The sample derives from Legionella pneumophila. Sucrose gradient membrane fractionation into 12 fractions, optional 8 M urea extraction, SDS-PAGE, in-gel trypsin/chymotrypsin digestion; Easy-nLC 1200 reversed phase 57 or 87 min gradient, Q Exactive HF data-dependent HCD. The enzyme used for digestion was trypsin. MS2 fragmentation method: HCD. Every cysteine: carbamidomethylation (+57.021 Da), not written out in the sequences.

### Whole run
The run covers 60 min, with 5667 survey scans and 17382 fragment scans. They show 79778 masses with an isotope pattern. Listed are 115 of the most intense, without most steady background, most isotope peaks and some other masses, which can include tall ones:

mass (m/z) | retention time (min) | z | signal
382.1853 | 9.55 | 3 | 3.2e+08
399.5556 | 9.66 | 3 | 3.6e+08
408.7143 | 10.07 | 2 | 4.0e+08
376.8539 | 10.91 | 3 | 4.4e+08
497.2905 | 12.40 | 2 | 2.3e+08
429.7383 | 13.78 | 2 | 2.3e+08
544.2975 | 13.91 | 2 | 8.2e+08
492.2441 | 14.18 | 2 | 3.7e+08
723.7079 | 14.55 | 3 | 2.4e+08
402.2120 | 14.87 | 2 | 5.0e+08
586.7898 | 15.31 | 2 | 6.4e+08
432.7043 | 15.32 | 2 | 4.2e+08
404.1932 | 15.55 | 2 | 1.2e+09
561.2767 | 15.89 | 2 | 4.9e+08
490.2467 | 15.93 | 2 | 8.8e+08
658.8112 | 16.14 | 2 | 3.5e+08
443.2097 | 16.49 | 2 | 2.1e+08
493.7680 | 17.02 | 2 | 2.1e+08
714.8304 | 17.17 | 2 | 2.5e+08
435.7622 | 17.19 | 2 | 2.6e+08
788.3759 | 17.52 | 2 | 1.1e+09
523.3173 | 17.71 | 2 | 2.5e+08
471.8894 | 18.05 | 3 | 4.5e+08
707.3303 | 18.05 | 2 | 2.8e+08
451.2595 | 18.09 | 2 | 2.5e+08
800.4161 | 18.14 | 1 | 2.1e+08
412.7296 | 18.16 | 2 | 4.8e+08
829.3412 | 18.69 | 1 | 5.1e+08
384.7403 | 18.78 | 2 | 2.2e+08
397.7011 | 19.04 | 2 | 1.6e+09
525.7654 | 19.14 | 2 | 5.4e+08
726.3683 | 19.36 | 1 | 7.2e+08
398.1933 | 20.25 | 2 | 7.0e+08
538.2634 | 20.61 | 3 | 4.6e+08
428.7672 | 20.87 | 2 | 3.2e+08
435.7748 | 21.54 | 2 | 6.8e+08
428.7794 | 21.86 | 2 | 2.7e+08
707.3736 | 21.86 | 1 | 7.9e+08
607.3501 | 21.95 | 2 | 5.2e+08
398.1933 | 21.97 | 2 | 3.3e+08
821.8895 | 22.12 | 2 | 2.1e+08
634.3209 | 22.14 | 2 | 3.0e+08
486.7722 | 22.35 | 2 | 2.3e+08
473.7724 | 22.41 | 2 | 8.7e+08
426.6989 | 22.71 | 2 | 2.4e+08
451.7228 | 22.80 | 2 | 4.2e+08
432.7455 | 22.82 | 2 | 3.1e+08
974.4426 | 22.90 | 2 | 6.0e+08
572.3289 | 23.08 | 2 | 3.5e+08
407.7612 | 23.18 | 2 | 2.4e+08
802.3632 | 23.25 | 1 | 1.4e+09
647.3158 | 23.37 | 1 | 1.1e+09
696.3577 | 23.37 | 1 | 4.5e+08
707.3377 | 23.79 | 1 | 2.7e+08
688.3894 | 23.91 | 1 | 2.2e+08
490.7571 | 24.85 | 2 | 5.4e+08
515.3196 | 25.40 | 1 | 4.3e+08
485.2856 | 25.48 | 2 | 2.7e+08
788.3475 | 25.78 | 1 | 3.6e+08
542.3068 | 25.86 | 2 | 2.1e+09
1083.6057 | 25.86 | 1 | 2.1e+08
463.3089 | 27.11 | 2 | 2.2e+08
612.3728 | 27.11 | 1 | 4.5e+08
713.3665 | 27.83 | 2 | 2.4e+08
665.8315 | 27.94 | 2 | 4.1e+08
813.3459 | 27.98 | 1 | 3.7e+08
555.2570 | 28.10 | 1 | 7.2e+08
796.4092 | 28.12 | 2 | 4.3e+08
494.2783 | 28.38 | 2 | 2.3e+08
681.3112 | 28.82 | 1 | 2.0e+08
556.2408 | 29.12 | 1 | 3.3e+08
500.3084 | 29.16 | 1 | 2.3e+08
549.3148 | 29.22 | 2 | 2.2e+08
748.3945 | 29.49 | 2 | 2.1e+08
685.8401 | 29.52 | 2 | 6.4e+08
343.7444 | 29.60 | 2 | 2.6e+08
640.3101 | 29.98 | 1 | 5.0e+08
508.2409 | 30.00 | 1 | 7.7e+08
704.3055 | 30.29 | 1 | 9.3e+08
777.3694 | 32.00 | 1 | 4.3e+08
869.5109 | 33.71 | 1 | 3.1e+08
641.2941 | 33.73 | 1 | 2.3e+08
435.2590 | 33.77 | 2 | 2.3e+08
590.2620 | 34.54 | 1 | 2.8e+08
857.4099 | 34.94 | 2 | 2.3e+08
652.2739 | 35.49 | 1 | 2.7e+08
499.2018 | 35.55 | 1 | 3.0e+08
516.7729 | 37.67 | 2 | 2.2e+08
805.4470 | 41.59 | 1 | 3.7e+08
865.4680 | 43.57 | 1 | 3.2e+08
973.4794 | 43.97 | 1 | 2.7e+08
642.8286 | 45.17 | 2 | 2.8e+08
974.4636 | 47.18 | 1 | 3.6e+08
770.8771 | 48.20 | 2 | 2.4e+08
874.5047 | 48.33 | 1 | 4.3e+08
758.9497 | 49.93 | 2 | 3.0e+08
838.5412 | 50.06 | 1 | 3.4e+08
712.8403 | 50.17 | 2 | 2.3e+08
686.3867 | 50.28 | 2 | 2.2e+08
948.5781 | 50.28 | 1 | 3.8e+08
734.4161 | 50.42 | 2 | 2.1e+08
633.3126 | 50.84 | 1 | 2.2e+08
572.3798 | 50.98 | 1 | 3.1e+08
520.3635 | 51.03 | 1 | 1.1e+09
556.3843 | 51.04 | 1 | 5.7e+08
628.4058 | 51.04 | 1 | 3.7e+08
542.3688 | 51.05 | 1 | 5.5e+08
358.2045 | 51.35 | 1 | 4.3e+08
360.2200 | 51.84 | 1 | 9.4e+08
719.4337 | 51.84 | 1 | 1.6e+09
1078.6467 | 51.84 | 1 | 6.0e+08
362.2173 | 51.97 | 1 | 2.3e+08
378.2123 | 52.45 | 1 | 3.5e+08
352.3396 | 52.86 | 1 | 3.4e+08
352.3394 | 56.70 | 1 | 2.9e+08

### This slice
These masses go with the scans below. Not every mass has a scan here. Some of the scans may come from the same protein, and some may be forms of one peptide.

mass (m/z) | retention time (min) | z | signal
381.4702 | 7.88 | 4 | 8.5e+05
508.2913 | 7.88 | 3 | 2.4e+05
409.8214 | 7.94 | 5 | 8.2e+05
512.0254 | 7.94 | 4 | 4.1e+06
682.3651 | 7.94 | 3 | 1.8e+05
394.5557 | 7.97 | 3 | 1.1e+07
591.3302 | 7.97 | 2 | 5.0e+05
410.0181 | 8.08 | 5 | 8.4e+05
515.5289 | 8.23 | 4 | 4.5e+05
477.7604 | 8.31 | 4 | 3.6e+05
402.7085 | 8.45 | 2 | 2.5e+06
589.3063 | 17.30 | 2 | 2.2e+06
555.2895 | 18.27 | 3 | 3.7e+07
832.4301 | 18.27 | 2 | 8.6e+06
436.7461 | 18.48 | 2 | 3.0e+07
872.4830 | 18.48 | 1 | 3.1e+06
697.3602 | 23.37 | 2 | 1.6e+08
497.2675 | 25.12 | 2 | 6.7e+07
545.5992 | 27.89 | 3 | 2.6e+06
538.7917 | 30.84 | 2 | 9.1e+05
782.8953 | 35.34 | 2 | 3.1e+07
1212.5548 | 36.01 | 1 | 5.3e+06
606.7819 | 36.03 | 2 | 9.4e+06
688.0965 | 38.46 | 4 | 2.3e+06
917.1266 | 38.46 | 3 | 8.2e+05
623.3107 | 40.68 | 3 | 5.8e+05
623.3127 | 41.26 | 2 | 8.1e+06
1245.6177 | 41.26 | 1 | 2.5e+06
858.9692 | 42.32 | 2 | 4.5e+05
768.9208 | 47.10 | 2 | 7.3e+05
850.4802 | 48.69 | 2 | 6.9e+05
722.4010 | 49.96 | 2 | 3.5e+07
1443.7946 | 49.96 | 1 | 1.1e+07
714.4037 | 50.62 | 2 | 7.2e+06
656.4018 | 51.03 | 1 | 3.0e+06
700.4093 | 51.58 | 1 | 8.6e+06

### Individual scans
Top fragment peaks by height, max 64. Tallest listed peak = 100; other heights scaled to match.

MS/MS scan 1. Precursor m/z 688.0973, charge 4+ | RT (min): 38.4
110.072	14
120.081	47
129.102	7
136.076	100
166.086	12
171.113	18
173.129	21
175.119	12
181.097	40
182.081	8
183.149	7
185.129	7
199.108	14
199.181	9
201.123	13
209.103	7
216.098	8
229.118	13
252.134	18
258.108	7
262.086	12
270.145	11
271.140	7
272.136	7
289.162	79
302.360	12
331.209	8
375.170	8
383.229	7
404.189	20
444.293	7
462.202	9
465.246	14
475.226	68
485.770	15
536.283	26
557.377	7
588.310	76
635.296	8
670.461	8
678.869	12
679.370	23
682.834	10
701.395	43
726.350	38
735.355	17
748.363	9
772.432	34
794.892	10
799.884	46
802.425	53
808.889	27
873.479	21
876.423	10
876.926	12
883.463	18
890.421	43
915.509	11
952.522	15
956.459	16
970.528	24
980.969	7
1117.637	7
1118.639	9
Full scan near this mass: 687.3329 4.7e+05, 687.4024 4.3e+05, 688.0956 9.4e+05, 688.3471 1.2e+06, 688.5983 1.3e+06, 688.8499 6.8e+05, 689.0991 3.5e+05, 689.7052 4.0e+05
Labelled peaks: y1 +R (175.119); y2 +N (289.162); y3 +D (404.189); y4 +A (475.226); y5 +I (588.310); y6 +L (701.395); y7 +A (772.432); y8 +T (873.479); y9 +P (970.528); y9 2+ (485.770); b2 +VE (229.118); b4 +VH (465.246); b5 +A (536.283); b7 +PD (748.363); b9 +AH (956.459); b12 2+ +PES (635.296); b14 2+ +IS (735.355); b15 2+ +F (808.889); b16 2+ +Y (890.421); y2-NH3 (272.136); y9-H2O (952.522); b13-H2O 2+ (682.834); b14-H2O 2+ (726.350); b15-H2O 2+ (799.884); a2 (201.123); int PT-CO (171.113); int PT-H2O (181.097); int AL (185.129); int PT (199.108); int HA (209.103); int PTA-H2O (252.134); int PTA (270.145); int PTAL (383.229); immonium H (110.072); immonium F (120.081); immonium Y (136.076)
Peptide matches: {"VEVHAPDAHPESISFYPTALIADNR": 0.99}

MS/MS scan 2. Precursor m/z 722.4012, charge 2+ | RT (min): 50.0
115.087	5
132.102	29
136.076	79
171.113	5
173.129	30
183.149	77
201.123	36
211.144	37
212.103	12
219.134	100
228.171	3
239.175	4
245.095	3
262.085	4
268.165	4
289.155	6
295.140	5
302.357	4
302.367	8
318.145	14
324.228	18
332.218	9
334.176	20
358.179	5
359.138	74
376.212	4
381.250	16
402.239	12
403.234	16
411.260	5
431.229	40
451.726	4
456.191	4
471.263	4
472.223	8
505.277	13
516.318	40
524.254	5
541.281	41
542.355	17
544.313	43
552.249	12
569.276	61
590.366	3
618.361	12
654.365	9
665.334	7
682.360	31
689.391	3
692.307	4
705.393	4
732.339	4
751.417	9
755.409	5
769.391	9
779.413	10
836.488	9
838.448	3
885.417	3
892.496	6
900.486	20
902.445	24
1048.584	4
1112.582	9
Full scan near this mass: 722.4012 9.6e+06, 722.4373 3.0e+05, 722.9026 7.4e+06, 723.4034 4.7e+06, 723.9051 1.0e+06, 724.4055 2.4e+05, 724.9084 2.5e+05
Labelled peaks: y1 +L (132.102); y2 +S (219.134); y3 +I (332.218); y5 +PI (542.355); y6 +M[Oxidation] (689.391); y8 +PN (900.486); b2 +IG (171.113); b3 +Y (334.176); b4 +P (431.229); b5 +I (544.313); b7 +PN (755.409); b8 +M[Oxidation] (902.445); b10 +PI (1112.582); y2-H2O (201.123); y8-CH4SO (836.488); b8-CH4SO (838.448); b8-NH3 (885.417); b10-CH4SO (1048.584); a4 (403.234); a5 (516.318); int GYP (318.145); int PII (324.228); int M[Oxidation]PI (358.179); int PNM[Oxidation] (359.138); int PIIS (411.260); int PNM[Oxidation]P (456.191); int YPIP (471.263); int IPNM[Oxidation] (472.223); int PIPNM[Oxidation] (569.276); int PNM[Oxidation]PII (682.360); immonium Y (136.076)
Peptide matches: {"IGYPIPNM[Oxidation]PIISL": 0.99}

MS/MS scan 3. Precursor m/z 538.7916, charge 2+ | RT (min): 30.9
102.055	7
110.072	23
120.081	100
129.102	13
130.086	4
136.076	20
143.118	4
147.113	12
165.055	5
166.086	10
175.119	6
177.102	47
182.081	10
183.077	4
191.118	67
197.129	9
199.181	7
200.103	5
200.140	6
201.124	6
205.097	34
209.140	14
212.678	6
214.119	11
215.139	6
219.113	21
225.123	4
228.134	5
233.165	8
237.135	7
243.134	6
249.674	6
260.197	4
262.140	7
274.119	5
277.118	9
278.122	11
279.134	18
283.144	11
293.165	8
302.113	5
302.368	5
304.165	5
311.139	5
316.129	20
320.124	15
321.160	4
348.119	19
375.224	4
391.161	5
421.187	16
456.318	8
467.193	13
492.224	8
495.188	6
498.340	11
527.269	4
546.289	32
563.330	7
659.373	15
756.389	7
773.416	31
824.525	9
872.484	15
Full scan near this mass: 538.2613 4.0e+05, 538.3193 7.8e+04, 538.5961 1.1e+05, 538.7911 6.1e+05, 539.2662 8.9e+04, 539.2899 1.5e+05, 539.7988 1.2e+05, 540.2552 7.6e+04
Labelled peaks: y1 +K (147.113); y2 +D (262.140); y3 +L (375.224); y5 +GN (546.289); y6 +I (659.373); y7 +N (773.416); y8 +V (872.484); b2 +GF (205.097); b3 +V (304.165); y1-H2O (129.102); y1-NH3 (130.086); y7-NH3 (756.389); a2 (177.102); immonium F (120.081)
Peptide matches: {"GFVNIGNLDK": 0.99}

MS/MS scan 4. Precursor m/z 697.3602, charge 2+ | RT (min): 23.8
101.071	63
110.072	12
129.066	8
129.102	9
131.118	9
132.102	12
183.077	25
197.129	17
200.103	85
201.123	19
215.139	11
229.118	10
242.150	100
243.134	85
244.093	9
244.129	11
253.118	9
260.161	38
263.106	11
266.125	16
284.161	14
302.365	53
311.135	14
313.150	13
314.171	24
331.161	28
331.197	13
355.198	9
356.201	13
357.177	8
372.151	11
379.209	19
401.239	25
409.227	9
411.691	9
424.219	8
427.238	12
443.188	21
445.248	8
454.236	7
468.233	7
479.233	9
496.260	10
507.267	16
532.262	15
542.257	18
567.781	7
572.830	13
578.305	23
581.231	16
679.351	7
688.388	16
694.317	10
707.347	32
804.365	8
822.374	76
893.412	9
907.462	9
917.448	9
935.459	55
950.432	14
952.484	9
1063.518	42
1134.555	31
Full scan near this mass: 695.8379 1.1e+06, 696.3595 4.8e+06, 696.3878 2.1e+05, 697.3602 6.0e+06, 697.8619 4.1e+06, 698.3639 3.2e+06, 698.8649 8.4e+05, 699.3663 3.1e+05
Labelled peaks: y1 +L (132.102); y2 +Q (260.161); y3 +A (331.197); b2 +LQ (242.150); b3 +H (379.209); b4 +Q (507.267); b5 +A (578.305); b6 +E (707.347); b7 +D (822.374); b7 2+ (411.691); b8 +L (935.459); b8 2+ (468.233); b9 +Q (1063.518); b9 2+ (532.262); b10 +A (1134.555); b10 2+ (567.781); y2-NH3 (243.134); y3-NH3 (314.171); b7-H2O (804.365); b8-H2O (917.448); a6 (679.351); a8 (907.462); int QA (200.103); int DL-CO (201.123); int DL (229.118); int QH (266.125); int DLQ (357.177); immonium Q (101.071); immonium H (110.072)
Peptide matches: {"LQHQAEDLQAQL": 0.99}

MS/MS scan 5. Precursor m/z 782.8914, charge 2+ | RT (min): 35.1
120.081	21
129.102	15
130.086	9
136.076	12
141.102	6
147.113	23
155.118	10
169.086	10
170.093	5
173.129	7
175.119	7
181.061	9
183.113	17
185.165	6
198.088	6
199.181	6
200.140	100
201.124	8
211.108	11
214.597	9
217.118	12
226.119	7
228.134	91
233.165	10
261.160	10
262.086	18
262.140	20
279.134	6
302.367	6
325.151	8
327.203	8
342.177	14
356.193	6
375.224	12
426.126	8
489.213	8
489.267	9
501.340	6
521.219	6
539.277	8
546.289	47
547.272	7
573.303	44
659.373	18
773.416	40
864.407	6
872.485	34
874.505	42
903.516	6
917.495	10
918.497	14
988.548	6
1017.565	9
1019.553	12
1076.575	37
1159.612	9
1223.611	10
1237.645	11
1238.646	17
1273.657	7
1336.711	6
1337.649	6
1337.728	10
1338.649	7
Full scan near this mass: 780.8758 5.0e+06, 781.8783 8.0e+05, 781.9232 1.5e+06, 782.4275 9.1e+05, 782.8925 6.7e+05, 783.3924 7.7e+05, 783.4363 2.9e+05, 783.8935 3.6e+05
Against scan 3, the neutral mass is about 488.20 Da heavier. The peaks in common include that scan's y1, y2, y3, y5, y6, y7 and y8.
Labelled peaks: y1 +K (147.113); y2 +D (262.140); y3 +L (375.224); y4 +N (489.267); y5 +G (546.289); y6 +I (659.373); y7 +N (773.416); y8 +V (872.485); y9 +F (1019.553); y10 +G (1076.575); y11 +M[Oxidation] (1223.611); y12 +N (1337.649); b2 +NL (228.134); b3 +N (342.177); b4 +M[Oxidation] (489.213); y1-H2O (129.102); y1-NH3 (130.086); y11-CH4SO (1159.612); y12-CH4SO (1273.657); b2-NH3 (211.108); b3-NH3 (325.151); a2 (200.140); int NM[Oxidation] (262.086); int VNI (327.203); immonium F (120.081); y12 isotope (1338.649)
Peptide matches: {"NLNM[Oxidation]GFVNIGNLDK": 0.99}

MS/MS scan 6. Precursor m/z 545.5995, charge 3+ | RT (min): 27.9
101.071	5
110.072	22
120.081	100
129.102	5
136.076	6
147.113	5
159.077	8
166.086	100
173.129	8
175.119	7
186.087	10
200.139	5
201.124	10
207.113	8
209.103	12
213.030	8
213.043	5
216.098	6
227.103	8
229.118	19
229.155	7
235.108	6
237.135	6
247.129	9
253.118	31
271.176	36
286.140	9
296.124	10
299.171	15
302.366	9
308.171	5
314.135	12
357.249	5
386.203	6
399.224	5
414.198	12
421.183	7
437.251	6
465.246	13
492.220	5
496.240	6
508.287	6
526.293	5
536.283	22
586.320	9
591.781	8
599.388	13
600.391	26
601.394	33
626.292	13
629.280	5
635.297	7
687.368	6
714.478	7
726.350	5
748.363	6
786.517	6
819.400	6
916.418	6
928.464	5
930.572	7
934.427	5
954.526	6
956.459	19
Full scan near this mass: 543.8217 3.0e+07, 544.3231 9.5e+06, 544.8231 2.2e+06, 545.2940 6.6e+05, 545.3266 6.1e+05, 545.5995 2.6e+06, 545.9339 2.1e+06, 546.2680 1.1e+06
Compared with scan 1, the neutral mass is about 1114.58 Da lighter. Shared peaks include that scan's b2, b4, b5, b7, b9 and b12 2+.
Labelled peaks: y1 +F (166.086); y2 +S (253.118); b2 +VE (229.118); b4 +VH (465.246); b5 +A (536.283); b7 +PD (748.363); b8 +A (819.400); b9 +H (956.459); b11 2+ +PE (591.781); b12 2+ +S (635.297); y2-H2O (235.108); b12-H2O 2+ (626.292); b14-H2O 2+ (726.350); a2 (201.124); a4 (437.251); a5 (508.287); a9 (928.464); int HA (209.103); int PE (227.103); int VH (237.135); int PES-H2O (296.124); int VHA (308.171); int PES (314.135); int HAPD (421.183); immonium H (110.072); immonium F (120.081)
Peptide matches: {"VEVHAPDAHPESISF": 0.99}

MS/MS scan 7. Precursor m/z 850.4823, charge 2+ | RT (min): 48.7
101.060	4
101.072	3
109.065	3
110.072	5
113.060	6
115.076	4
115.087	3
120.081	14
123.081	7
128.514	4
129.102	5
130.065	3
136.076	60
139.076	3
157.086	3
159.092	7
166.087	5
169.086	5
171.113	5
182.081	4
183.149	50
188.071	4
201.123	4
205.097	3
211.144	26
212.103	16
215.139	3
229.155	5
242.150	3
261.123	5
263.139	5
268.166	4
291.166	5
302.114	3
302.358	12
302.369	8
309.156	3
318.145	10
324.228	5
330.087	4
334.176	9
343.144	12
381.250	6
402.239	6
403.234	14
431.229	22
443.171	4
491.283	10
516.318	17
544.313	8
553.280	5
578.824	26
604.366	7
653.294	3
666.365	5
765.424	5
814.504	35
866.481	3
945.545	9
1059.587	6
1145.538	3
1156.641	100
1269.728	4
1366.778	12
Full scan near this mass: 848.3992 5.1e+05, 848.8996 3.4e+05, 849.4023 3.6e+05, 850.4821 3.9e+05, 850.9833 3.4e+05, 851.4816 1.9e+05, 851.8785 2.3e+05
Compared with scan 2, the neutral mass is about 256.16 Da heavier. The peaks in common include scan 2's b2, b3, b4 and b5. Shifted by that mass: scan 2's y6 to 945.545 (y9 here), y8 to 1156.641 (y11 here).
Labelled peaks: y3 +SGK (291.166); y5 +SL (491.283); y6 +I (604.366); y8 +PI (814.504); y9 +M (945.545); y10 +N (1059.587); y11 +P (1156.641); y11 2+ (578.824); y12 +I (1269.728); y13 +P (1366.778); y14 2+ +Y (765.424); b2 +IG (171.113); b3 +Y (334.176); b4 +P (431.229); b5 +I (544.313); y1-H2O (129.102); a4 (403.234); a5 (516.318); int PI-CO (183.149); int IS (201.123); int PI (211.144); int PN (212.103); int YP (261.123); int GYP (318.145); int PII (324.228); int PNM (343.144); int PIPNM (553.280); int PNMPII (666.365); immonium Y (136.076)
Peptide matches: {"IGYPIPNMPIISLSGK": 0.90}

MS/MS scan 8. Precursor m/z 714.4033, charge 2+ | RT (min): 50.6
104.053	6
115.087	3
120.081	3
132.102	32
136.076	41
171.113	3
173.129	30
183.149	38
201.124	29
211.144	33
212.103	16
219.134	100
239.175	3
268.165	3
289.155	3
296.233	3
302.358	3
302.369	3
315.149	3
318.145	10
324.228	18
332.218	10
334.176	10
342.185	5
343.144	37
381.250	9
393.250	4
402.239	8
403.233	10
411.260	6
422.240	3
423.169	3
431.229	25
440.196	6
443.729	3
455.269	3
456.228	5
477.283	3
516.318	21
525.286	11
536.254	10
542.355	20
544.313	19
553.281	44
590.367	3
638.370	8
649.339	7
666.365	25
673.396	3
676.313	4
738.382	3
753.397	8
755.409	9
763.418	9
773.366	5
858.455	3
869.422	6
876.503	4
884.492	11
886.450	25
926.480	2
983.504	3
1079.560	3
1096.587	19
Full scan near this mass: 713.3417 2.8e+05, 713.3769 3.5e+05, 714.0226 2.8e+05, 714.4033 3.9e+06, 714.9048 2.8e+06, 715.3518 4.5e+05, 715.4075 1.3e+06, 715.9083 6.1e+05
Relative to scan 2, this peptide measures about 16.00 Da lighter. Recurring here: that scan's b3, b4, b5, b7, y1, y2, y3 and y5. Moved by the same mass: scan 2's b8 to 886.450, b10 to 1096.587, y6 to 673.396, y8 to 884.492.
Labelled peaks: y1 +L (132.102); y2 +S (219.134); y3 +I (332.218); y5 +PI (542.355); y6 +M (673.396); y8 +PN (884.492); b2 +IG (171.113); b3 +Y (334.176); b4 +P (431.229); b5 +I (544.313); b7 +PN (755.409); b8 +M (886.450); b9 +P (983.504); b10 +I (1096.587); y2-H2O (201.124); b7-NH3 (738.382); b8-NH3 (869.422); b10-NH3 (1079.560); a4 (403.233); a5 (516.318); a8 (858.455); int PI-CO (183.149); int PI (211.144); int PN (212.103); int GYP (318.145); int PII (324.228); int MPI (342.185); int PNM (343.144); int PIIS (411.260); int PIPN (422.240); int PNMP (440.196); int MPII (455.269); int IPNM (456.228); int PIPNM (553.281); int PNMPII (666.365); immonium M (104.053); immonium Y (136.076)
Peptide matches: {"IGYPIPNMPIISL": 0.99}

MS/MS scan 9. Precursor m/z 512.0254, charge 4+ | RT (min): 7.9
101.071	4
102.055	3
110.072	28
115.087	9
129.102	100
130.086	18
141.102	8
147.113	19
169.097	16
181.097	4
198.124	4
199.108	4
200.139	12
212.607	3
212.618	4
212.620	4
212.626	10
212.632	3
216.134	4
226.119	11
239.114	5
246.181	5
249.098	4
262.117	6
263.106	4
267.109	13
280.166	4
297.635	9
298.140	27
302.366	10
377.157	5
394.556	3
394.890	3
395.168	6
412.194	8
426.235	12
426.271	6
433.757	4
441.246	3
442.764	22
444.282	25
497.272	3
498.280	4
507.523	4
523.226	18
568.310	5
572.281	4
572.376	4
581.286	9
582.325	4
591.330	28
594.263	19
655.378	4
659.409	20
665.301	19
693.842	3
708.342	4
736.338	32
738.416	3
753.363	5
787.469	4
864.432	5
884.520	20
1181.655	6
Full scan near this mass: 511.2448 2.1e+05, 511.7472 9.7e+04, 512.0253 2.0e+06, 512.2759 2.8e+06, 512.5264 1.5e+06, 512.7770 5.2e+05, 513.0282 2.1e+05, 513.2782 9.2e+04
Labelled peaks: y1 +K (147.113); y2 +V (246.181); y4 +PT (444.282); y5 +K (572.376); y6 +S (659.409); y7 +Q (787.469); y8 +P (884.520); y8 2+ (442.764); y11 +PAE (1181.655); y11 2+ (591.330); y11 3+ (394.556); y12 2+ +K (655.378); b2 +HE (267.109); b3 +Q (395.168); b4 +Q (523.226); b4 2+ (262.117); b5 +A (594.263); b5 2+ (297.635); b6 +A (665.301); b7 +A (736.338); b8 +K (864.432); b11 2+ +PAE (581.286); b13 2+ +PQ (693.842); y1-H2O (129.102); y1-NH3 (130.086); y4-H2O (426.271); y8-H2O 2+ (433.757); y9-H2O 2+ (498.280); y11-H2O 2+ (582.325); b2-H2O (249.098); b3-H2O (377.157); b11-H2O 2+ (572.281); a2 (239.114); a7 (708.342); parent-H2O 4+ (507.523); int PA-CO (141.102); int PA (169.097); int PT-H2O (181.097); int PQ-CO (198.124); int PT (199.108); int AK (200.139); int SK (216.134); int PQ (226.119); int PAE (298.140); int KPAE (426.235); int PQSK (441.246); immonium Q (101.071); immonium E (102.055); immonium H (110.072); y11 3+ isotope (394.890)
Peptide matches: {"HEQQAAAKPAEPQSKPTVK": 0.99}

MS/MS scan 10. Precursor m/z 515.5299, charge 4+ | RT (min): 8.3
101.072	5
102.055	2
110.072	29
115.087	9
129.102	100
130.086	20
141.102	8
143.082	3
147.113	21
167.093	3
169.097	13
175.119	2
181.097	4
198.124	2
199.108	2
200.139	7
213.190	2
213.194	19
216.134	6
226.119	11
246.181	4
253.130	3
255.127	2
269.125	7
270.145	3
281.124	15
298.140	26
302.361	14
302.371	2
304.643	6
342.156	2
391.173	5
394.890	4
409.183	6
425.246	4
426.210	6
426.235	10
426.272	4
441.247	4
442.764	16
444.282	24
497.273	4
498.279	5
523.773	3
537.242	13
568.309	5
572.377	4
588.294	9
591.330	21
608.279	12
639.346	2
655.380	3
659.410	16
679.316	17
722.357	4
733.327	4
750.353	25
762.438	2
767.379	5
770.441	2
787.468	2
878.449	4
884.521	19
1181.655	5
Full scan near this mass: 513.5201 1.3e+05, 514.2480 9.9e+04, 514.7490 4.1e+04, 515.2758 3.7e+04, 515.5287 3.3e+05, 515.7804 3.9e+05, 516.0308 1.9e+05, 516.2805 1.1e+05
Relative to scan 9, this peptide measures about 14.02 Da heavier. Shared peaks include scan 9's y5, y6, y7, y8, y8 2+, y11, y11 2+ and y12 2+. Shifted by that mass, divided by the ion's charge: scan 9's b2 to 281.124, b3 to 409.183, b4 to 537.242, b4 2+ to 269.125, b5 to 608.279.
Labelled peaks: y1 +K (147.113); y2 +V (246.181); y4 +PT (444.282); y5 +K (572.377); y6 +S (659.410); y7 +Q (787.468); y8 +P (884.521); y8 2+ (442.764); y11 +PAE (1181.655); y11 2+ (591.330); y12 2+ +K (655.380); b2 +HE[Methyl] (281.124); b3 +Q (409.183); b4 +Q (537.242); b4 2+ (269.125); b5 +A (608.279); b5 2+ (304.643); b6 +A (679.316); b7 +A (750.353); b8 +K (878.449); b10 2+ +PA (523.773); b11 2+ +E (588.294); y1-H2O (129.102); y1-NH3 (130.086); y4-H2O (426.272); y7-NH3 (770.441); y9-H2O 2+ (498.279); b3-H2O (391.173); b7-NH3 (733.327); a2 (253.130); a7 (722.357); int AA-CO (115.087); int PA-CO (141.102); int AA (143.082); int PA (169.097); int PT-H2O (181.097); int PQ-CO (198.124); int PT (199.108); int AK (200.139); int SK (216.134); int PQ (226.119); int PAE (298.140); int KPAE (426.235); int PQSK (441.247); int PQSKPT (639.346); immonium Q (101.072); immonium E (102.055); immonium H (110.072)
Peptide matches: {"HE[Methyl]QQAAAKPAEPQSKPTVK": 0.90}

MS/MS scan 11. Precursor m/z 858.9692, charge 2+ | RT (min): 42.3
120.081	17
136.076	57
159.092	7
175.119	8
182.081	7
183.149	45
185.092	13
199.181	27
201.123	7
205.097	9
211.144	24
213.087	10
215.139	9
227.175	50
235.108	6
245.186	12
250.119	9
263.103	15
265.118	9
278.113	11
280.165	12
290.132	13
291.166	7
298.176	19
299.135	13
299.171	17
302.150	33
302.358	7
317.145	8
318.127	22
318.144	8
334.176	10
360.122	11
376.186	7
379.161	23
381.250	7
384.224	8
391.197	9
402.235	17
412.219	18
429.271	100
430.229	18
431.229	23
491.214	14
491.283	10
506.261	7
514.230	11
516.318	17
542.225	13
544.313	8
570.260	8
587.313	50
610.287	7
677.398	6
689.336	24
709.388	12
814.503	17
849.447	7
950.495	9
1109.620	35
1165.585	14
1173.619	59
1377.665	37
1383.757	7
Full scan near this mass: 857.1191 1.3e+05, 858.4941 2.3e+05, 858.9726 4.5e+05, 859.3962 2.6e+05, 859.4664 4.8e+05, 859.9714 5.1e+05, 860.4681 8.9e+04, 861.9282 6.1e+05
Compared with scan 7, the neutral mass is about 16.97 Da heavier. Recurring here: that scan's b3, b4, b5, y3, y5 and y8. Shifted by that mass, divided by the ion's charge: that scan's y11 to 1173.619, y11 2+ to 587.313, y13 to 1383.757.
Labelled peaks: y3 +SGK (291.166); y5 +SL (491.283); y8 +PII (814.503); y11 +PN[Deamidated]M[Oxidation] (1173.619); y11 2+ (587.313); y13 +PI (1383.757); b3 +IGY (334.176); b4 +P (431.229); b5 +I (544.313); y11-CH4SO (1109.620); a5 (516.318); int GYP (318.144); int PN[Deamidated]M[Oxidation] (360.122); int PIPN[Deamidated]M[Oxidation] (570.260); immonium Y (136.076)
Peptide matches: {"IGYPIPN[Deamidated]M[Oxidation]PIISLSGK": 0.55}

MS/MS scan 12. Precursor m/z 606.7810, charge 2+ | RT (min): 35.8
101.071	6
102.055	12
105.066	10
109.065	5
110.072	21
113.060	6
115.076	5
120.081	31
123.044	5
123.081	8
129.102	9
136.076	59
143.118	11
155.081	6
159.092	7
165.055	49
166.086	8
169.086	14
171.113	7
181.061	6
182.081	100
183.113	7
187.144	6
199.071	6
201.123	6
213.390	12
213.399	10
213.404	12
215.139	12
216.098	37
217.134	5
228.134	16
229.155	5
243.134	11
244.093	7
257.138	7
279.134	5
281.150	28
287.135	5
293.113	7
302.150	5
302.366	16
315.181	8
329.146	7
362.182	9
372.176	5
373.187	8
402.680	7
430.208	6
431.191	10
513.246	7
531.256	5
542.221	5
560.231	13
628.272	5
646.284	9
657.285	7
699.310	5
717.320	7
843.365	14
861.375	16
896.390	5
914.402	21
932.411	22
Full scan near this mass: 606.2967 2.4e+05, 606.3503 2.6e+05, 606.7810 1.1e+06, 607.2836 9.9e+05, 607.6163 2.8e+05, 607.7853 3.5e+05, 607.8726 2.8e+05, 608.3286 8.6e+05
Labelled peaks: y1 +Y (182.081); y2 +V (281.150); b2 +SQ (216.098); b3 +A (287.135); b6 +DTG (560.231); b7 +P (657.285); b9 +FG (861.375); b10 +A (932.411); b2-NH3 (199.071); b6-H2O (542.221); b9-H2O (843.365); b10-H2O (914.402); int AV-CO (143.118); int GP (155.081); int AV (171.113); int GAV (228.134); int GPF (302.150); int PFGA (373.187); immonium Q (101.071); immonium F (120.081); immonium Y (136.076)
Peptide matches: {"SQADTGPFGAVY": 0.99}

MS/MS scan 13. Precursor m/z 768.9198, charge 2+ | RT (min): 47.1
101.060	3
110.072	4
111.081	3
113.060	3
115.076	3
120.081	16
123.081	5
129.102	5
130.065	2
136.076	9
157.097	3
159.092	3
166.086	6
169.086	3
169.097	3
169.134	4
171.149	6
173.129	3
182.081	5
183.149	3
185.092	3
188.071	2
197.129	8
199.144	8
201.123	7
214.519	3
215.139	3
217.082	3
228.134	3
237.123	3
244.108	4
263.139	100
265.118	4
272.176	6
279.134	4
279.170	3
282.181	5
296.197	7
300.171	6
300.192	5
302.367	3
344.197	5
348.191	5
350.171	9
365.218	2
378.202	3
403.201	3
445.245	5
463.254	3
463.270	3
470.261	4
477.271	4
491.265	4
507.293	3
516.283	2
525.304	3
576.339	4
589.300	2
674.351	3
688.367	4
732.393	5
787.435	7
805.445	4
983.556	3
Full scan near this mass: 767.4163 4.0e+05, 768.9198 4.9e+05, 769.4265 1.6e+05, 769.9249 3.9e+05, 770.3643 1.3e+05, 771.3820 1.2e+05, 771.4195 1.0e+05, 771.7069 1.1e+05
Labelled peaks: y1 +F (166.086); y2 +P (263.139); y3 +S (350.171); y7 (732.393); b2 +VV (199.144); b3 +T (300.192); b4 +Y (463.254); b5 +I (576.339); b8 +AGT (805.445); b3-H2O (282.181); b4-H2O (445.245); b8-H2O (787.435); b10-H2O (983.556); a2 (171.149); int SP-CO (157.097); int PV-CO (169.134); int VT-CO (173.129); int SP (185.092); int PV (197.129); int VT (201.123); int TY-CO (237.123); int TY (265.118); int PVV (296.197); int YIA (348.191); int TYI (378.202); int PVVSS (470.261); int VTYI (477.271); immonium F (120.081); immonium Y (136.076)
Peptide matches: {"VVTYIAGTPVVSSPF": 0.99}

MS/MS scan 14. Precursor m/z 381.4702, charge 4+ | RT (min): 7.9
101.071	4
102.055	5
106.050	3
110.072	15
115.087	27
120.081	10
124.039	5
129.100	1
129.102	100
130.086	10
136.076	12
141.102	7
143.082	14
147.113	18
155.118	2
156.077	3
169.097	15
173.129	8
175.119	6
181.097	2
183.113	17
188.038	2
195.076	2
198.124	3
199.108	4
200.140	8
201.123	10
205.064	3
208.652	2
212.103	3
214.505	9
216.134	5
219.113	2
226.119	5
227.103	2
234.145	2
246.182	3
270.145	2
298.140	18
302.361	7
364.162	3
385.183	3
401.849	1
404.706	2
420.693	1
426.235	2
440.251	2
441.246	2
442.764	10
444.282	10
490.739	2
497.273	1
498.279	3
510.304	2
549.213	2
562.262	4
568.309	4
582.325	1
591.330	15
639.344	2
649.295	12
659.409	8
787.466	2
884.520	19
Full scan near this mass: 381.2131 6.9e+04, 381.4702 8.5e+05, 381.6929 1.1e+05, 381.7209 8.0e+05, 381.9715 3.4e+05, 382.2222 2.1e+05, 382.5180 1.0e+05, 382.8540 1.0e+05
Relative to scan 9, the neutral mass is about 522.22 Da lighter. Recurring here: scan 9's y1, y2, y4, y6, y7, y8, y8 2+ and y11 2+. Moved by the same mass: that scan's b6 to 143.082 (b2 here).
Labelled peaks: y1 +K (147.113); y2 +V (246.182); y4 +PT (444.282); y6 +SK (659.409); y7 +Q (787.466); y8 +P (884.520); y8 2+ (442.764); y11 2+ +PAE (591.330); b2 +AA (143.082); b6 (510.304); b7 +E (639.344); y1-H2O (129.102); y1-NH3 (130.086); y9-H2O 2+ (498.279); y11-H2O 2+ (582.325); a2 (115.087); int PAE (298.140); int KPAE (426.235); int PQSK (441.246); immonium Q (101.071); immonium E (102.055)
Peptide matches: {"AAAKPAEPQSKPTVK": 0.99}

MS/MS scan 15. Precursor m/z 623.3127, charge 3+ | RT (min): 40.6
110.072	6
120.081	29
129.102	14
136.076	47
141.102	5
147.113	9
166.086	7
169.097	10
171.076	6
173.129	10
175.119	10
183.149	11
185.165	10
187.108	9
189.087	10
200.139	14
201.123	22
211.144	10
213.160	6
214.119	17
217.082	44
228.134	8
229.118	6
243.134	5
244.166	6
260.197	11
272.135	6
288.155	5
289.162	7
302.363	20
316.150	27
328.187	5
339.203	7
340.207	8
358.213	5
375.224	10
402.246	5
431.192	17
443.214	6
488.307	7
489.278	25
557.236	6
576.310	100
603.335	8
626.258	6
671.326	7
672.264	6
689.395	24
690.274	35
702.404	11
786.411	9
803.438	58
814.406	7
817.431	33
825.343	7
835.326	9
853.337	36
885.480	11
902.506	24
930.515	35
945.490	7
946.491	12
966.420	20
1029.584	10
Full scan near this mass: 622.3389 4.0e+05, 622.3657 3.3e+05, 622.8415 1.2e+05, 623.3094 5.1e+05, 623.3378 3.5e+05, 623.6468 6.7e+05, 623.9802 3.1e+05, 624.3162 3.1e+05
Labelled peaks: y1 +R (175.119); y2 +N (289.162); y3 +I (402.246); y4 +S (489.278); y5 +S (576.310); y6 +I (689.395); y7 +N (803.438); y8 +V (902.506); b2 +PA (169.097); b4 +FD (431.192); b7 +GSD (690.274); b8 +Y (853.337); b9 +I (966.420); y2-NH3 (272.135); y7-NH3 (786.411); y8-NH3 (885.480); b6-H2O (557.236); b7-H2O (672.264); b8-H2O (835.326); a2 (141.102); a8 (825.343); int IS-CO (173.129); int IV-CO (185.165); int NI-CO (200.139); int IS (201.123); int IV (213.160); int VN (214.119); int NI (228.134); int ISS (288.155); immonium F (120.081); immonium Y (136.076)
Peptide matches: {"PAFDGSDYIVNISSINR": 0.99}

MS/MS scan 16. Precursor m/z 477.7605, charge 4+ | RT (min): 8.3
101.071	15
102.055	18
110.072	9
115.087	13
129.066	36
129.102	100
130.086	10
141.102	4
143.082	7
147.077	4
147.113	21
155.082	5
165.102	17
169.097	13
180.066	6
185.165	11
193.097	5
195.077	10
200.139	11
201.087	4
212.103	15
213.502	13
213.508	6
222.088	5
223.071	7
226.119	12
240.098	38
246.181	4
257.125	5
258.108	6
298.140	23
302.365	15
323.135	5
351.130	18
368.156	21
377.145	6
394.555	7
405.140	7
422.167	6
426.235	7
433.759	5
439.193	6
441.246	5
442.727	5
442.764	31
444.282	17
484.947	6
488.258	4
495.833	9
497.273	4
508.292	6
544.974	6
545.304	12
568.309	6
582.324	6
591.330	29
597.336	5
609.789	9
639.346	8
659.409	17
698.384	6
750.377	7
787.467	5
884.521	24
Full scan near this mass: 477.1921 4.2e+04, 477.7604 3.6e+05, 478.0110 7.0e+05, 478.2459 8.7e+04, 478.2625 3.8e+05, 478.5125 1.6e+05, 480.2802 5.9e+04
Compared with scan 9, the neutral mass is about 137.06 Da lighter. Recurring here: that scan's y2, y4, y6, y7, y8, y8 2+, y11 2+ and y11 3+. Shifted by that mass: scan 9's b3 to 258.108 (b2 here).
Labelled peaks: y1 +K (147.113); y2 +V (246.181); y4 +PT (444.282); y6 +SK (659.409); y7 +Q (787.467); y8 +P (884.521); y8 2+ (442.764); y11 2+ +PAE (591.330); y11 3+ (394.555); y15 3+ (508.292); b2 +EQ (258.108); y1-H2O (129.102); y1-NH3 (130.086); y8-H2O 2+ (433.759); y11-H2O 2+ (582.324); b2-H2O (240.098); b3-H2O (368.156); b4-H2O (439.193); a1 (102.055); int PAE (298.140); int KPAE (426.235); int PQSK (441.246); int PQSKPT (639.346); immonium Q (101.071)
Peptide matches: {"EQQAAAKPAEPQSKPTVK": 0.99}

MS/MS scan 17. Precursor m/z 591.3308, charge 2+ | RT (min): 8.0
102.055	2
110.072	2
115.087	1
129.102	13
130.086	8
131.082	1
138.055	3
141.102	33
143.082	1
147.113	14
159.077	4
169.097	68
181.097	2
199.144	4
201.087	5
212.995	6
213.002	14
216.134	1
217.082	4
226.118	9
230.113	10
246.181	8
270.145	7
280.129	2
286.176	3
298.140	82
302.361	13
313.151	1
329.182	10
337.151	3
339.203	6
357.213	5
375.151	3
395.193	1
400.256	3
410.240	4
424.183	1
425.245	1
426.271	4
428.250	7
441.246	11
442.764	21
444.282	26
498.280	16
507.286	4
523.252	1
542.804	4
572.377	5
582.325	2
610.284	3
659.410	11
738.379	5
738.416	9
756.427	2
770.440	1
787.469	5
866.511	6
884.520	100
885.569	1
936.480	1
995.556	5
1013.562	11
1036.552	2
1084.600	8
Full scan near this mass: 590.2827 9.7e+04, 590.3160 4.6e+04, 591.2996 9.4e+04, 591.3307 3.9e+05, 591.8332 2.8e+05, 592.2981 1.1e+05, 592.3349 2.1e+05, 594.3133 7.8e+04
Relative to scan 14, this peptide measures about 341.20 Da lighter. The peaks in common include scan 14's y1, y2, y4, y6, y7, y8 and y8 2+. Shifted by that mass: scan 14's b6 to 169.097 (b2 here), b7 to 298.140 (b3 here).
Labelled peaks: y1 +K (147.113); y2 +V (246.181); y4 +PT (444.282); y5 +K (572.377); y6 +S (659.410); y7 +Q (787.469); y8 +P (884.520); y8 2+ (442.764); y9 +E (1013.562); y9 2+ (507.286); y10 +A (1084.600); y10 2+ (542.804); b2 +PA (169.097); b3 +E (298.140); b4 +P (395.193); b5 +Q (523.252); b6 +S (610.284); b7 +K (738.379); b9 +PT (936.480); y1-H2O (129.102); y1-NH3 (130.086); y4-H2O (426.271); y7-NH3 (770.440); y8-H2O (866.511); y9-H2O (995.556); y9-H2O 2+ (498.280); b3-H2O (280.129); a2 (141.102); a3 (270.145); parent-H2O 2+ (582.325); int AE (201.087); int SK (216.134); int PQ (226.118); int PQS (313.151); int PQSK (441.246); immonium E (102.055)
Peptide matches: {"PAEPQSKPTVK": 0.99}

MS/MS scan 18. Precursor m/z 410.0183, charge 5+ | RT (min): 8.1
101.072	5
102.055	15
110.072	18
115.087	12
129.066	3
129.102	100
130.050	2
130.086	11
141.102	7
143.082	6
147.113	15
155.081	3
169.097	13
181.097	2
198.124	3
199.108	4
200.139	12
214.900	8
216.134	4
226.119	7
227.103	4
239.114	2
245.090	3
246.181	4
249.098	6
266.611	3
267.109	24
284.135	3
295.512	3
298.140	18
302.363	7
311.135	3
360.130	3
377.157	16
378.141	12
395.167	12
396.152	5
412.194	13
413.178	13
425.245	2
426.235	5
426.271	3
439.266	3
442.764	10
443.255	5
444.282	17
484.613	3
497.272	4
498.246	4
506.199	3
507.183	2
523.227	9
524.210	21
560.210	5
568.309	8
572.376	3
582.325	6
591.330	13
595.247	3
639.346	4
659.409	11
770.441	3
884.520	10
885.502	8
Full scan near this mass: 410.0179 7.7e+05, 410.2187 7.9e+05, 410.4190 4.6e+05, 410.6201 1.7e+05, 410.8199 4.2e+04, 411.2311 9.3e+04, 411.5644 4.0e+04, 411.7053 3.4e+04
Relative to scan 9, this peptide measures about 0.98 Da heavier. The peaks in common include scan 9's y1, y2, y4, y5, y6, y8, y8 2+ and y11 2+. Shifted by that mass: that scan's b3 to 396.152, b4 to 524.210, b5 to 595.247.
Labelled peaks: y1 +K (147.113); y2 +V (246.181); y4 +PT (444.282); y5 +K (572.376); y6 +S (659.409); y8 +PQ (884.520); y8 2+ (442.764); y8 3+ (295.512); y11 2+ +PAE (591.330); y14 3+ +AAK (484.613); b2 +HE (267.109); b3 +Q[Deamidated] (396.152); b4 +Q (524.210); b5 +A (595.247); y1-H2O (129.102); y1-NH3 (130.086); y4-H2O (426.271); y7-NH3 (770.441); y11-H2O 2+ (582.325); b2-H2O (249.098); b3-H2O (378.141); b4-H2O (506.199); b4-NH3 (507.183); a2 (239.114); int PAE (298.140); int KPAE (426.235); int PQSKPT (639.346); immonium Q (101.072); immonium E (102.055); immonium H (110.072)
Peptide matches: {"HEQ[Deamidated]QAAAKPAEPQSKPTVK": 0.70, "HEQQ[Deamidated]AAAKPAEPQSKPTVK": 0.25}
Too few site-determining ions to place the modification firmly.

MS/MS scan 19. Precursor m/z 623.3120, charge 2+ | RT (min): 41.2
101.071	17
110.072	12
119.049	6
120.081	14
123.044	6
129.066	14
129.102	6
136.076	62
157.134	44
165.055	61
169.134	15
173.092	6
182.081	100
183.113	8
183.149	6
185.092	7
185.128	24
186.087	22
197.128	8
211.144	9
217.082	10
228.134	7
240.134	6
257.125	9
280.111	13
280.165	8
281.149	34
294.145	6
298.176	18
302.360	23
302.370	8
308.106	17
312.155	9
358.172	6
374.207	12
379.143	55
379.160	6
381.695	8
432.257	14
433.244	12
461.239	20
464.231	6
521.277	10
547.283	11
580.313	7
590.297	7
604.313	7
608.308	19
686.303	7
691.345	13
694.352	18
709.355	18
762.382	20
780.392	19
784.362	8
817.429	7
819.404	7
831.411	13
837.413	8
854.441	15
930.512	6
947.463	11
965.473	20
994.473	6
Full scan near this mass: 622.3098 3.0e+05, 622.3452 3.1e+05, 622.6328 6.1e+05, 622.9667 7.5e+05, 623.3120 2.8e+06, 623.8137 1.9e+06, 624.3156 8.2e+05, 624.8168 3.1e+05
Labelled peaks: y1 +Y (182.081); y2 +V (281.149); b2 +SP (185.092); b3 +L (298.176); b4 +Y (461.239); b5 +F (608.308); b6 +T (709.355); b7 +A (780.392); b8 +G (837.413); b9 +Q (965.473); b3-H2O (280.165); b5-H2O (590.297); b6-H2O (691.345); b7-H2O (762.382); b8-H2O (819.404); b9-H2O (947.463); a4 (433.244); a5 (580.313); int AGQ (257.125); int TAGQ (358.172); int PLY (374.207); int PLYF (521.277); immonium Q (101.071); immonium F (120.081); immonium Y (136.076)
Peptide matches: {"SPLYFTAGQVY": 0.99}

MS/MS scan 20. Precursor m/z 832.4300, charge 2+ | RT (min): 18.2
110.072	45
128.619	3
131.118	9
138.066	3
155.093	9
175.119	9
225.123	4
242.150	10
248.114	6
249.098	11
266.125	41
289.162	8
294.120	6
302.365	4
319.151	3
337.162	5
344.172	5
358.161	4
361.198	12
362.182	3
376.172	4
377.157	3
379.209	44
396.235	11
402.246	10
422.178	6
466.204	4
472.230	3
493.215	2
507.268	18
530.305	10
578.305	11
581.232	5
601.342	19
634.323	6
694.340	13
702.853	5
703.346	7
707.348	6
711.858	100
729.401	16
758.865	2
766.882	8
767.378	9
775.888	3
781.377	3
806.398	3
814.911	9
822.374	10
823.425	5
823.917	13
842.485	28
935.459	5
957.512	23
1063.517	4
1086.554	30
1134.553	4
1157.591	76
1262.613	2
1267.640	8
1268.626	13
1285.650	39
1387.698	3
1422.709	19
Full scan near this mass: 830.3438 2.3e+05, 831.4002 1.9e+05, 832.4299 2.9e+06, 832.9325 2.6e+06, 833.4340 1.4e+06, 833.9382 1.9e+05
Compared with scan 4, the neutral mass is about 270.14 Da heavier. Shared peaks include that scan's b3, b4, b5, b6, b7, b8, b9 and b10. Moved by the same mass: that scan's y1 to 402.246 (y3 here), y2 to 530.305 (y4 here), y3 to 601.342 (y5 here).
Labelled peaks: y1 +R (175.119); y2 +N (289.162); y3 +L (402.246); y4 +Q (530.305); y5 +A (601.342); y6 +Q (729.401); y7 +L (842.485); y8 +D (957.512); y9 +E (1086.554); y10 +A (1157.591); y11 +Q (1285.650); y12 +H (1422.709); y12 2+ (711.858); y13 2+ +Q (775.888); b2 +LQ (242.150); b3 +H (379.209); b4 +Q (507.268); b5 +A (578.305); b6 +E (707.348); b7 +D (822.374); b8 +L (935.459); b9 +Q (1063.517); b10 +A (1134.553); b11 +Q (1262.613); y11-H2O (1267.640); y11-NH3 (1268.626); y11-H2O 2+ (634.323); y12-H2O 2+ (702.853); y12-NH3 2+ (703.346); y13-H2O 2+ (766.882); y13-NH3 2+ (767.378); b2-NH3 (225.123); b3-H2O (361.198); b3-NH3 (362.182); parent-H2O 2+ (823.425); parent-NH3 2+ (823.917); int QH (266.125); int HQA (337.162); int EDL (358.161); int HQAE (466.204); immonium H (110.072)
Peptide matches: {"LQHQAEDLQAQLNR": 0.99}

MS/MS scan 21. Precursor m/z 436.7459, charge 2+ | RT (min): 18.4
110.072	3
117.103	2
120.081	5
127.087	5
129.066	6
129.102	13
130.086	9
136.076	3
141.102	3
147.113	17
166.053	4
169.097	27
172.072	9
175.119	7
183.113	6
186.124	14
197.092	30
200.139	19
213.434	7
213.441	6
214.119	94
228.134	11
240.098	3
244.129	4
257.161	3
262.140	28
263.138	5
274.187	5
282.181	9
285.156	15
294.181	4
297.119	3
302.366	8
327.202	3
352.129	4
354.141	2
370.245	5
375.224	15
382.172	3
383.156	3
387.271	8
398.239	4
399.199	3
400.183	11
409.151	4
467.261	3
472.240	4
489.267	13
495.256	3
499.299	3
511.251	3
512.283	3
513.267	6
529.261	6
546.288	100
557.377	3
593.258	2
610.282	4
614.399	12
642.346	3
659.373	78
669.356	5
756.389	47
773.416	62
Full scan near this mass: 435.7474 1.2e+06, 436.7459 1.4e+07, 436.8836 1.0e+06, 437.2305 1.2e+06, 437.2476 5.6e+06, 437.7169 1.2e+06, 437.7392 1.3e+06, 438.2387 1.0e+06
Compared with scan 3, this peptide measures about 204.09 Da lighter. The peaks in common include scan 3's y1, y2, y3, y5, y6 and y7.
Labelled peaks: y1 +K (147.113); y2 +D (262.140); y3 +L (375.224); y4 +N (489.267); y5 +G (546.288); y6 +I (659.373); y7 +N (773.416); b2 +VN (214.119); b3 +I (327.202); y1-H2O (129.102); y1-NH3 (130.086); y2-H2O (244.129); y4-NH3 (472.240); y5-NH3 (529.261); y6-NH3 (642.346); y7-NH3 (756.389); b2-NH3 (197.092); a2 (186.124); int GN (172.072); int NI-CO (200.139); int NI (228.134); int NIG (285.156); int IGNL (398.239); int NIGN (399.199); int GNLD (400.183)
Peptide matches: {"VNIGNLDK": 0.99}

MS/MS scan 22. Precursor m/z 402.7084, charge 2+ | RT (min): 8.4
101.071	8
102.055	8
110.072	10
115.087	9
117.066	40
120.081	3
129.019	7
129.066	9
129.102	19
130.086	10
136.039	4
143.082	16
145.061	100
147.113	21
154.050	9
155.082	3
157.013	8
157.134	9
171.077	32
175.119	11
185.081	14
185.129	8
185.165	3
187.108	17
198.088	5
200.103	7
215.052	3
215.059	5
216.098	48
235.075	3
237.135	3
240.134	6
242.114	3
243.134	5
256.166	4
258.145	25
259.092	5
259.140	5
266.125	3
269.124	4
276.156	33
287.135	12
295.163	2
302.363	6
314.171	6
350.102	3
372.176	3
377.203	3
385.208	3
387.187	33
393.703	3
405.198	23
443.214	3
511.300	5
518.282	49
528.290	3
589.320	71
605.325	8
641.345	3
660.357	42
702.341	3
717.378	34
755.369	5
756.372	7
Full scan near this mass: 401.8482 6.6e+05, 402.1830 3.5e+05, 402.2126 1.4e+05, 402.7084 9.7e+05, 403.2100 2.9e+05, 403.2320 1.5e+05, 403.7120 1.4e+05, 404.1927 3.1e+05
Labelled peaks: y1 +K (147.113); y2 +E (276.156); y3 +E (405.198); y4 +I (518.282); y5 +A (589.320); y5 2+ (295.163); y6 +A (660.357); y7 +G (717.378); b2 +SG (145.061); b3 +A (216.098); b4 +A (287.135); y1-H2O (129.102); y1-NH3 (130.086); y2-H2O (258.145); y3-H2O (387.187); b3-H2O (198.088); b4-H2O (269.124); a2 (117.066); a4 (259.140); parent-H2O 2+ (393.703); int GA-CO (101.071); int AA-CO (115.087); int GA (129.066); int AA (143.082); int AI-CO (157.134); int AI (185.129); int GAA (200.103); int IE (243.134); int AAI (256.166); int EE (259.092); int AIE (314.171); int IEE (372.176); int AAIE (385.208); int AIEE (443.214); immonium E (102.055)
Peptide matches: {"SGAAIEEK": 0.99}

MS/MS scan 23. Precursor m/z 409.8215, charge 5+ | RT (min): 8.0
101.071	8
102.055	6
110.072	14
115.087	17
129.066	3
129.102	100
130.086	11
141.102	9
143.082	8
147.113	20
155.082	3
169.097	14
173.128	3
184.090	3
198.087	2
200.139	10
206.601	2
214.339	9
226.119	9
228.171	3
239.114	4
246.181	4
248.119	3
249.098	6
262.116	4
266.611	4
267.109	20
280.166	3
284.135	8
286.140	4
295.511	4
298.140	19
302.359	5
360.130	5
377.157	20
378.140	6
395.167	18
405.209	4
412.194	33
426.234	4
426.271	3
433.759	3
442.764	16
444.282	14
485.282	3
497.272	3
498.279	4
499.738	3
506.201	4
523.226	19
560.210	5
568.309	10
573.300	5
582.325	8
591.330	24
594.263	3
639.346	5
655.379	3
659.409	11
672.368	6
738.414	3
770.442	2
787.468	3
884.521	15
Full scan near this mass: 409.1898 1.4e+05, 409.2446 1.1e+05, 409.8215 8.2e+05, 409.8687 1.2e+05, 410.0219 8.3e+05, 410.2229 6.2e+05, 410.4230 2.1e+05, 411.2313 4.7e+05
Same neutral mass as scan 9, at another charge and at about the same time. The peaks in common include that scan's y2, y4, y6, y7, y8, y8 2+, y11 2+ and y12 2+.
Labelled peaks: y1 +K (147.113); y2 +V (246.181); y4 +PT (444.282); y6 +SK (659.409); y7 +Q (787.468); y8 +P (884.521); y8 2+ (442.764); y8 3+ (295.511); y11 2+ +PAE (591.330); y12 2+ +K (655.379); b2 +HE (267.109); b3 +Q (395.167); b3 2+ (198.087); b4 +Q (523.226); b4 2+ (262.116); b5 +A (594.263); y1-H2O (129.102); y1-NH3 (130.086); y2-H2O (228.171); y4-H2O (426.271); y7-NH3 (770.442); y8-H2O 2+ (433.759); y9-H2O 2+ (498.279); y11-H2O 2+ (582.325); b2-H2O (249.098); b3-H2O (377.157); b3-NH3 (378.140); b4-NH3 (506.201); a2 (239.114); int AA-CO (115.087); int PA-CO (141.102); int AA (143.082); int PA (169.097); int AK (200.139); int PQ (226.119); int PAE (298.140); int KPAE (426.234); int PQSKPT (639.346); immonium Q (101.071); immonium E (102.055); immonium H (110.072)
Peptide matches: {"HEQQAAAKPAEPQSKPTVK": 0.99}

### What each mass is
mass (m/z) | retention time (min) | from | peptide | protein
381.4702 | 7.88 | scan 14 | AAAKPAEPQSKPTVK | lpg2959
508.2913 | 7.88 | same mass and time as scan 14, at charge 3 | AAAKPAEPQSKPTVK | lpg2959
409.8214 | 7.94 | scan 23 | HEQQAAAKPAEPQSKPTVK | lpg2959
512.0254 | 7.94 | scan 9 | HEQQAAAKPAEPQSKPTVK | lpg2959
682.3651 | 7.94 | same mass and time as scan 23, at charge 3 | HEQQAAAKPAEPQSKPTVK | lpg2959
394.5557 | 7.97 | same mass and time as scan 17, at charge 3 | PAEPQSKPTVK | lpg2959
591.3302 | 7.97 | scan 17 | PAEPQSKPTVK | lpg2959
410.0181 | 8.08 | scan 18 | HEQ[Deamidated]QAAAKPAEPQSKPTVK (site uncertain) | lpg2959
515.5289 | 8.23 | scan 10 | HE[Methyl]QQAAAKPAEPQSKPTVK | lpg2959
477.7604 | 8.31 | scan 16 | EQQAAAKPAEPQSKPTVK | lpg2959
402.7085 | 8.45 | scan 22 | SGAAIEEK | lpg2959 (or a close relative)
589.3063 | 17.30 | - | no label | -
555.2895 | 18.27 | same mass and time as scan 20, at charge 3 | LQHQAEDLQAQLNR | lpg2959 (or a close relative)
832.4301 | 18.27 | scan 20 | LQHQAEDLQAQLNR | lpg2959 (or a close relative)
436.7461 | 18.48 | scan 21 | VNIGNLDK | lpg2959 (or a close relative)
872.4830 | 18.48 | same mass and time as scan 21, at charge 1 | VNIGNLDK | lpg2959 (or a close relative)
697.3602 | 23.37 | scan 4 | LQHQAEDLQAQL | lpg2959 (or a close relative)
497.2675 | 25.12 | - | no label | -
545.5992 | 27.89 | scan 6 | VEVHAPDAHPESISF | lpg2959 (or a close relative)
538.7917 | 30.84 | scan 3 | GFVNIGNLDK | lpg2959 (or a close relative)
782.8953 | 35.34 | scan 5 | NLNM[Oxidation]GFVNIGNLDK | lpg2959 (or a close relative)
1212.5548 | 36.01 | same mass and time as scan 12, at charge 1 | SQADTGPFGAVY | lpg2959
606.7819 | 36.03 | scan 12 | SQADTGPFGAVY | lpg2959
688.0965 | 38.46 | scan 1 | VEVHAPDAHPESISFYPTALIADNR | lpg2959 (or a close relative)
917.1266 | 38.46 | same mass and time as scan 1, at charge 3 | VEVHAPDAHPESISFYPTALIADNR | lpg2959 (or a close relative)
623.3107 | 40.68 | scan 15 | PAFDGSDYIVNISSINR | lpg2959 (or a close relative)
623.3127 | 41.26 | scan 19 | SPLYFTAGQVY | lpg2959 (or a close relative)
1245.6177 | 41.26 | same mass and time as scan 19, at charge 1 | SPLYFTAGQVY | lpg2959 (or a close relative)
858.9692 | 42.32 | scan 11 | IGYPIPN[Deamidated]M[Oxidation]PIISLSGK (uncertain) | lpg2959 (or a close relative), if the peptide is right
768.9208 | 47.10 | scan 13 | VVTYIAGTPVVSSPF | lpg2959 (or a close relative)
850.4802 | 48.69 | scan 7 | IGYPIPNMPIISLSGK | lpg2959 (or a close relative)
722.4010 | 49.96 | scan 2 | IGYPIPNM[Oxidation]PIISL | lpg2959 (or a close relative)
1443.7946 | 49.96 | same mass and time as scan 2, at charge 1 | IGYPIPNM[Oxidation]PIISL | lpg2959 (or a close relative)
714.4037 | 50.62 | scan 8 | IGYPIPNMPIISL | lpg2959 (or a close relative)
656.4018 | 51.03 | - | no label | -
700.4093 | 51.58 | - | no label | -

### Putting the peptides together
- Scans 1, 2, 3, 4, 5, 6, 7, 8, 9, 10, 12, 13, 14, 15, 16, 17, 18, 19, 20, 21, 22 and 23: 18 peptides of UPF0422 protein lpg2959 (lpg2959, Q5ZRC3). These scans cover residues 32-45, 60-86, 92-131, 136-152, 170-185, 247-271 and 304-315 of its 530 residues. 13 of the peptides could also come from a close relative. Scan 11 may belong here too.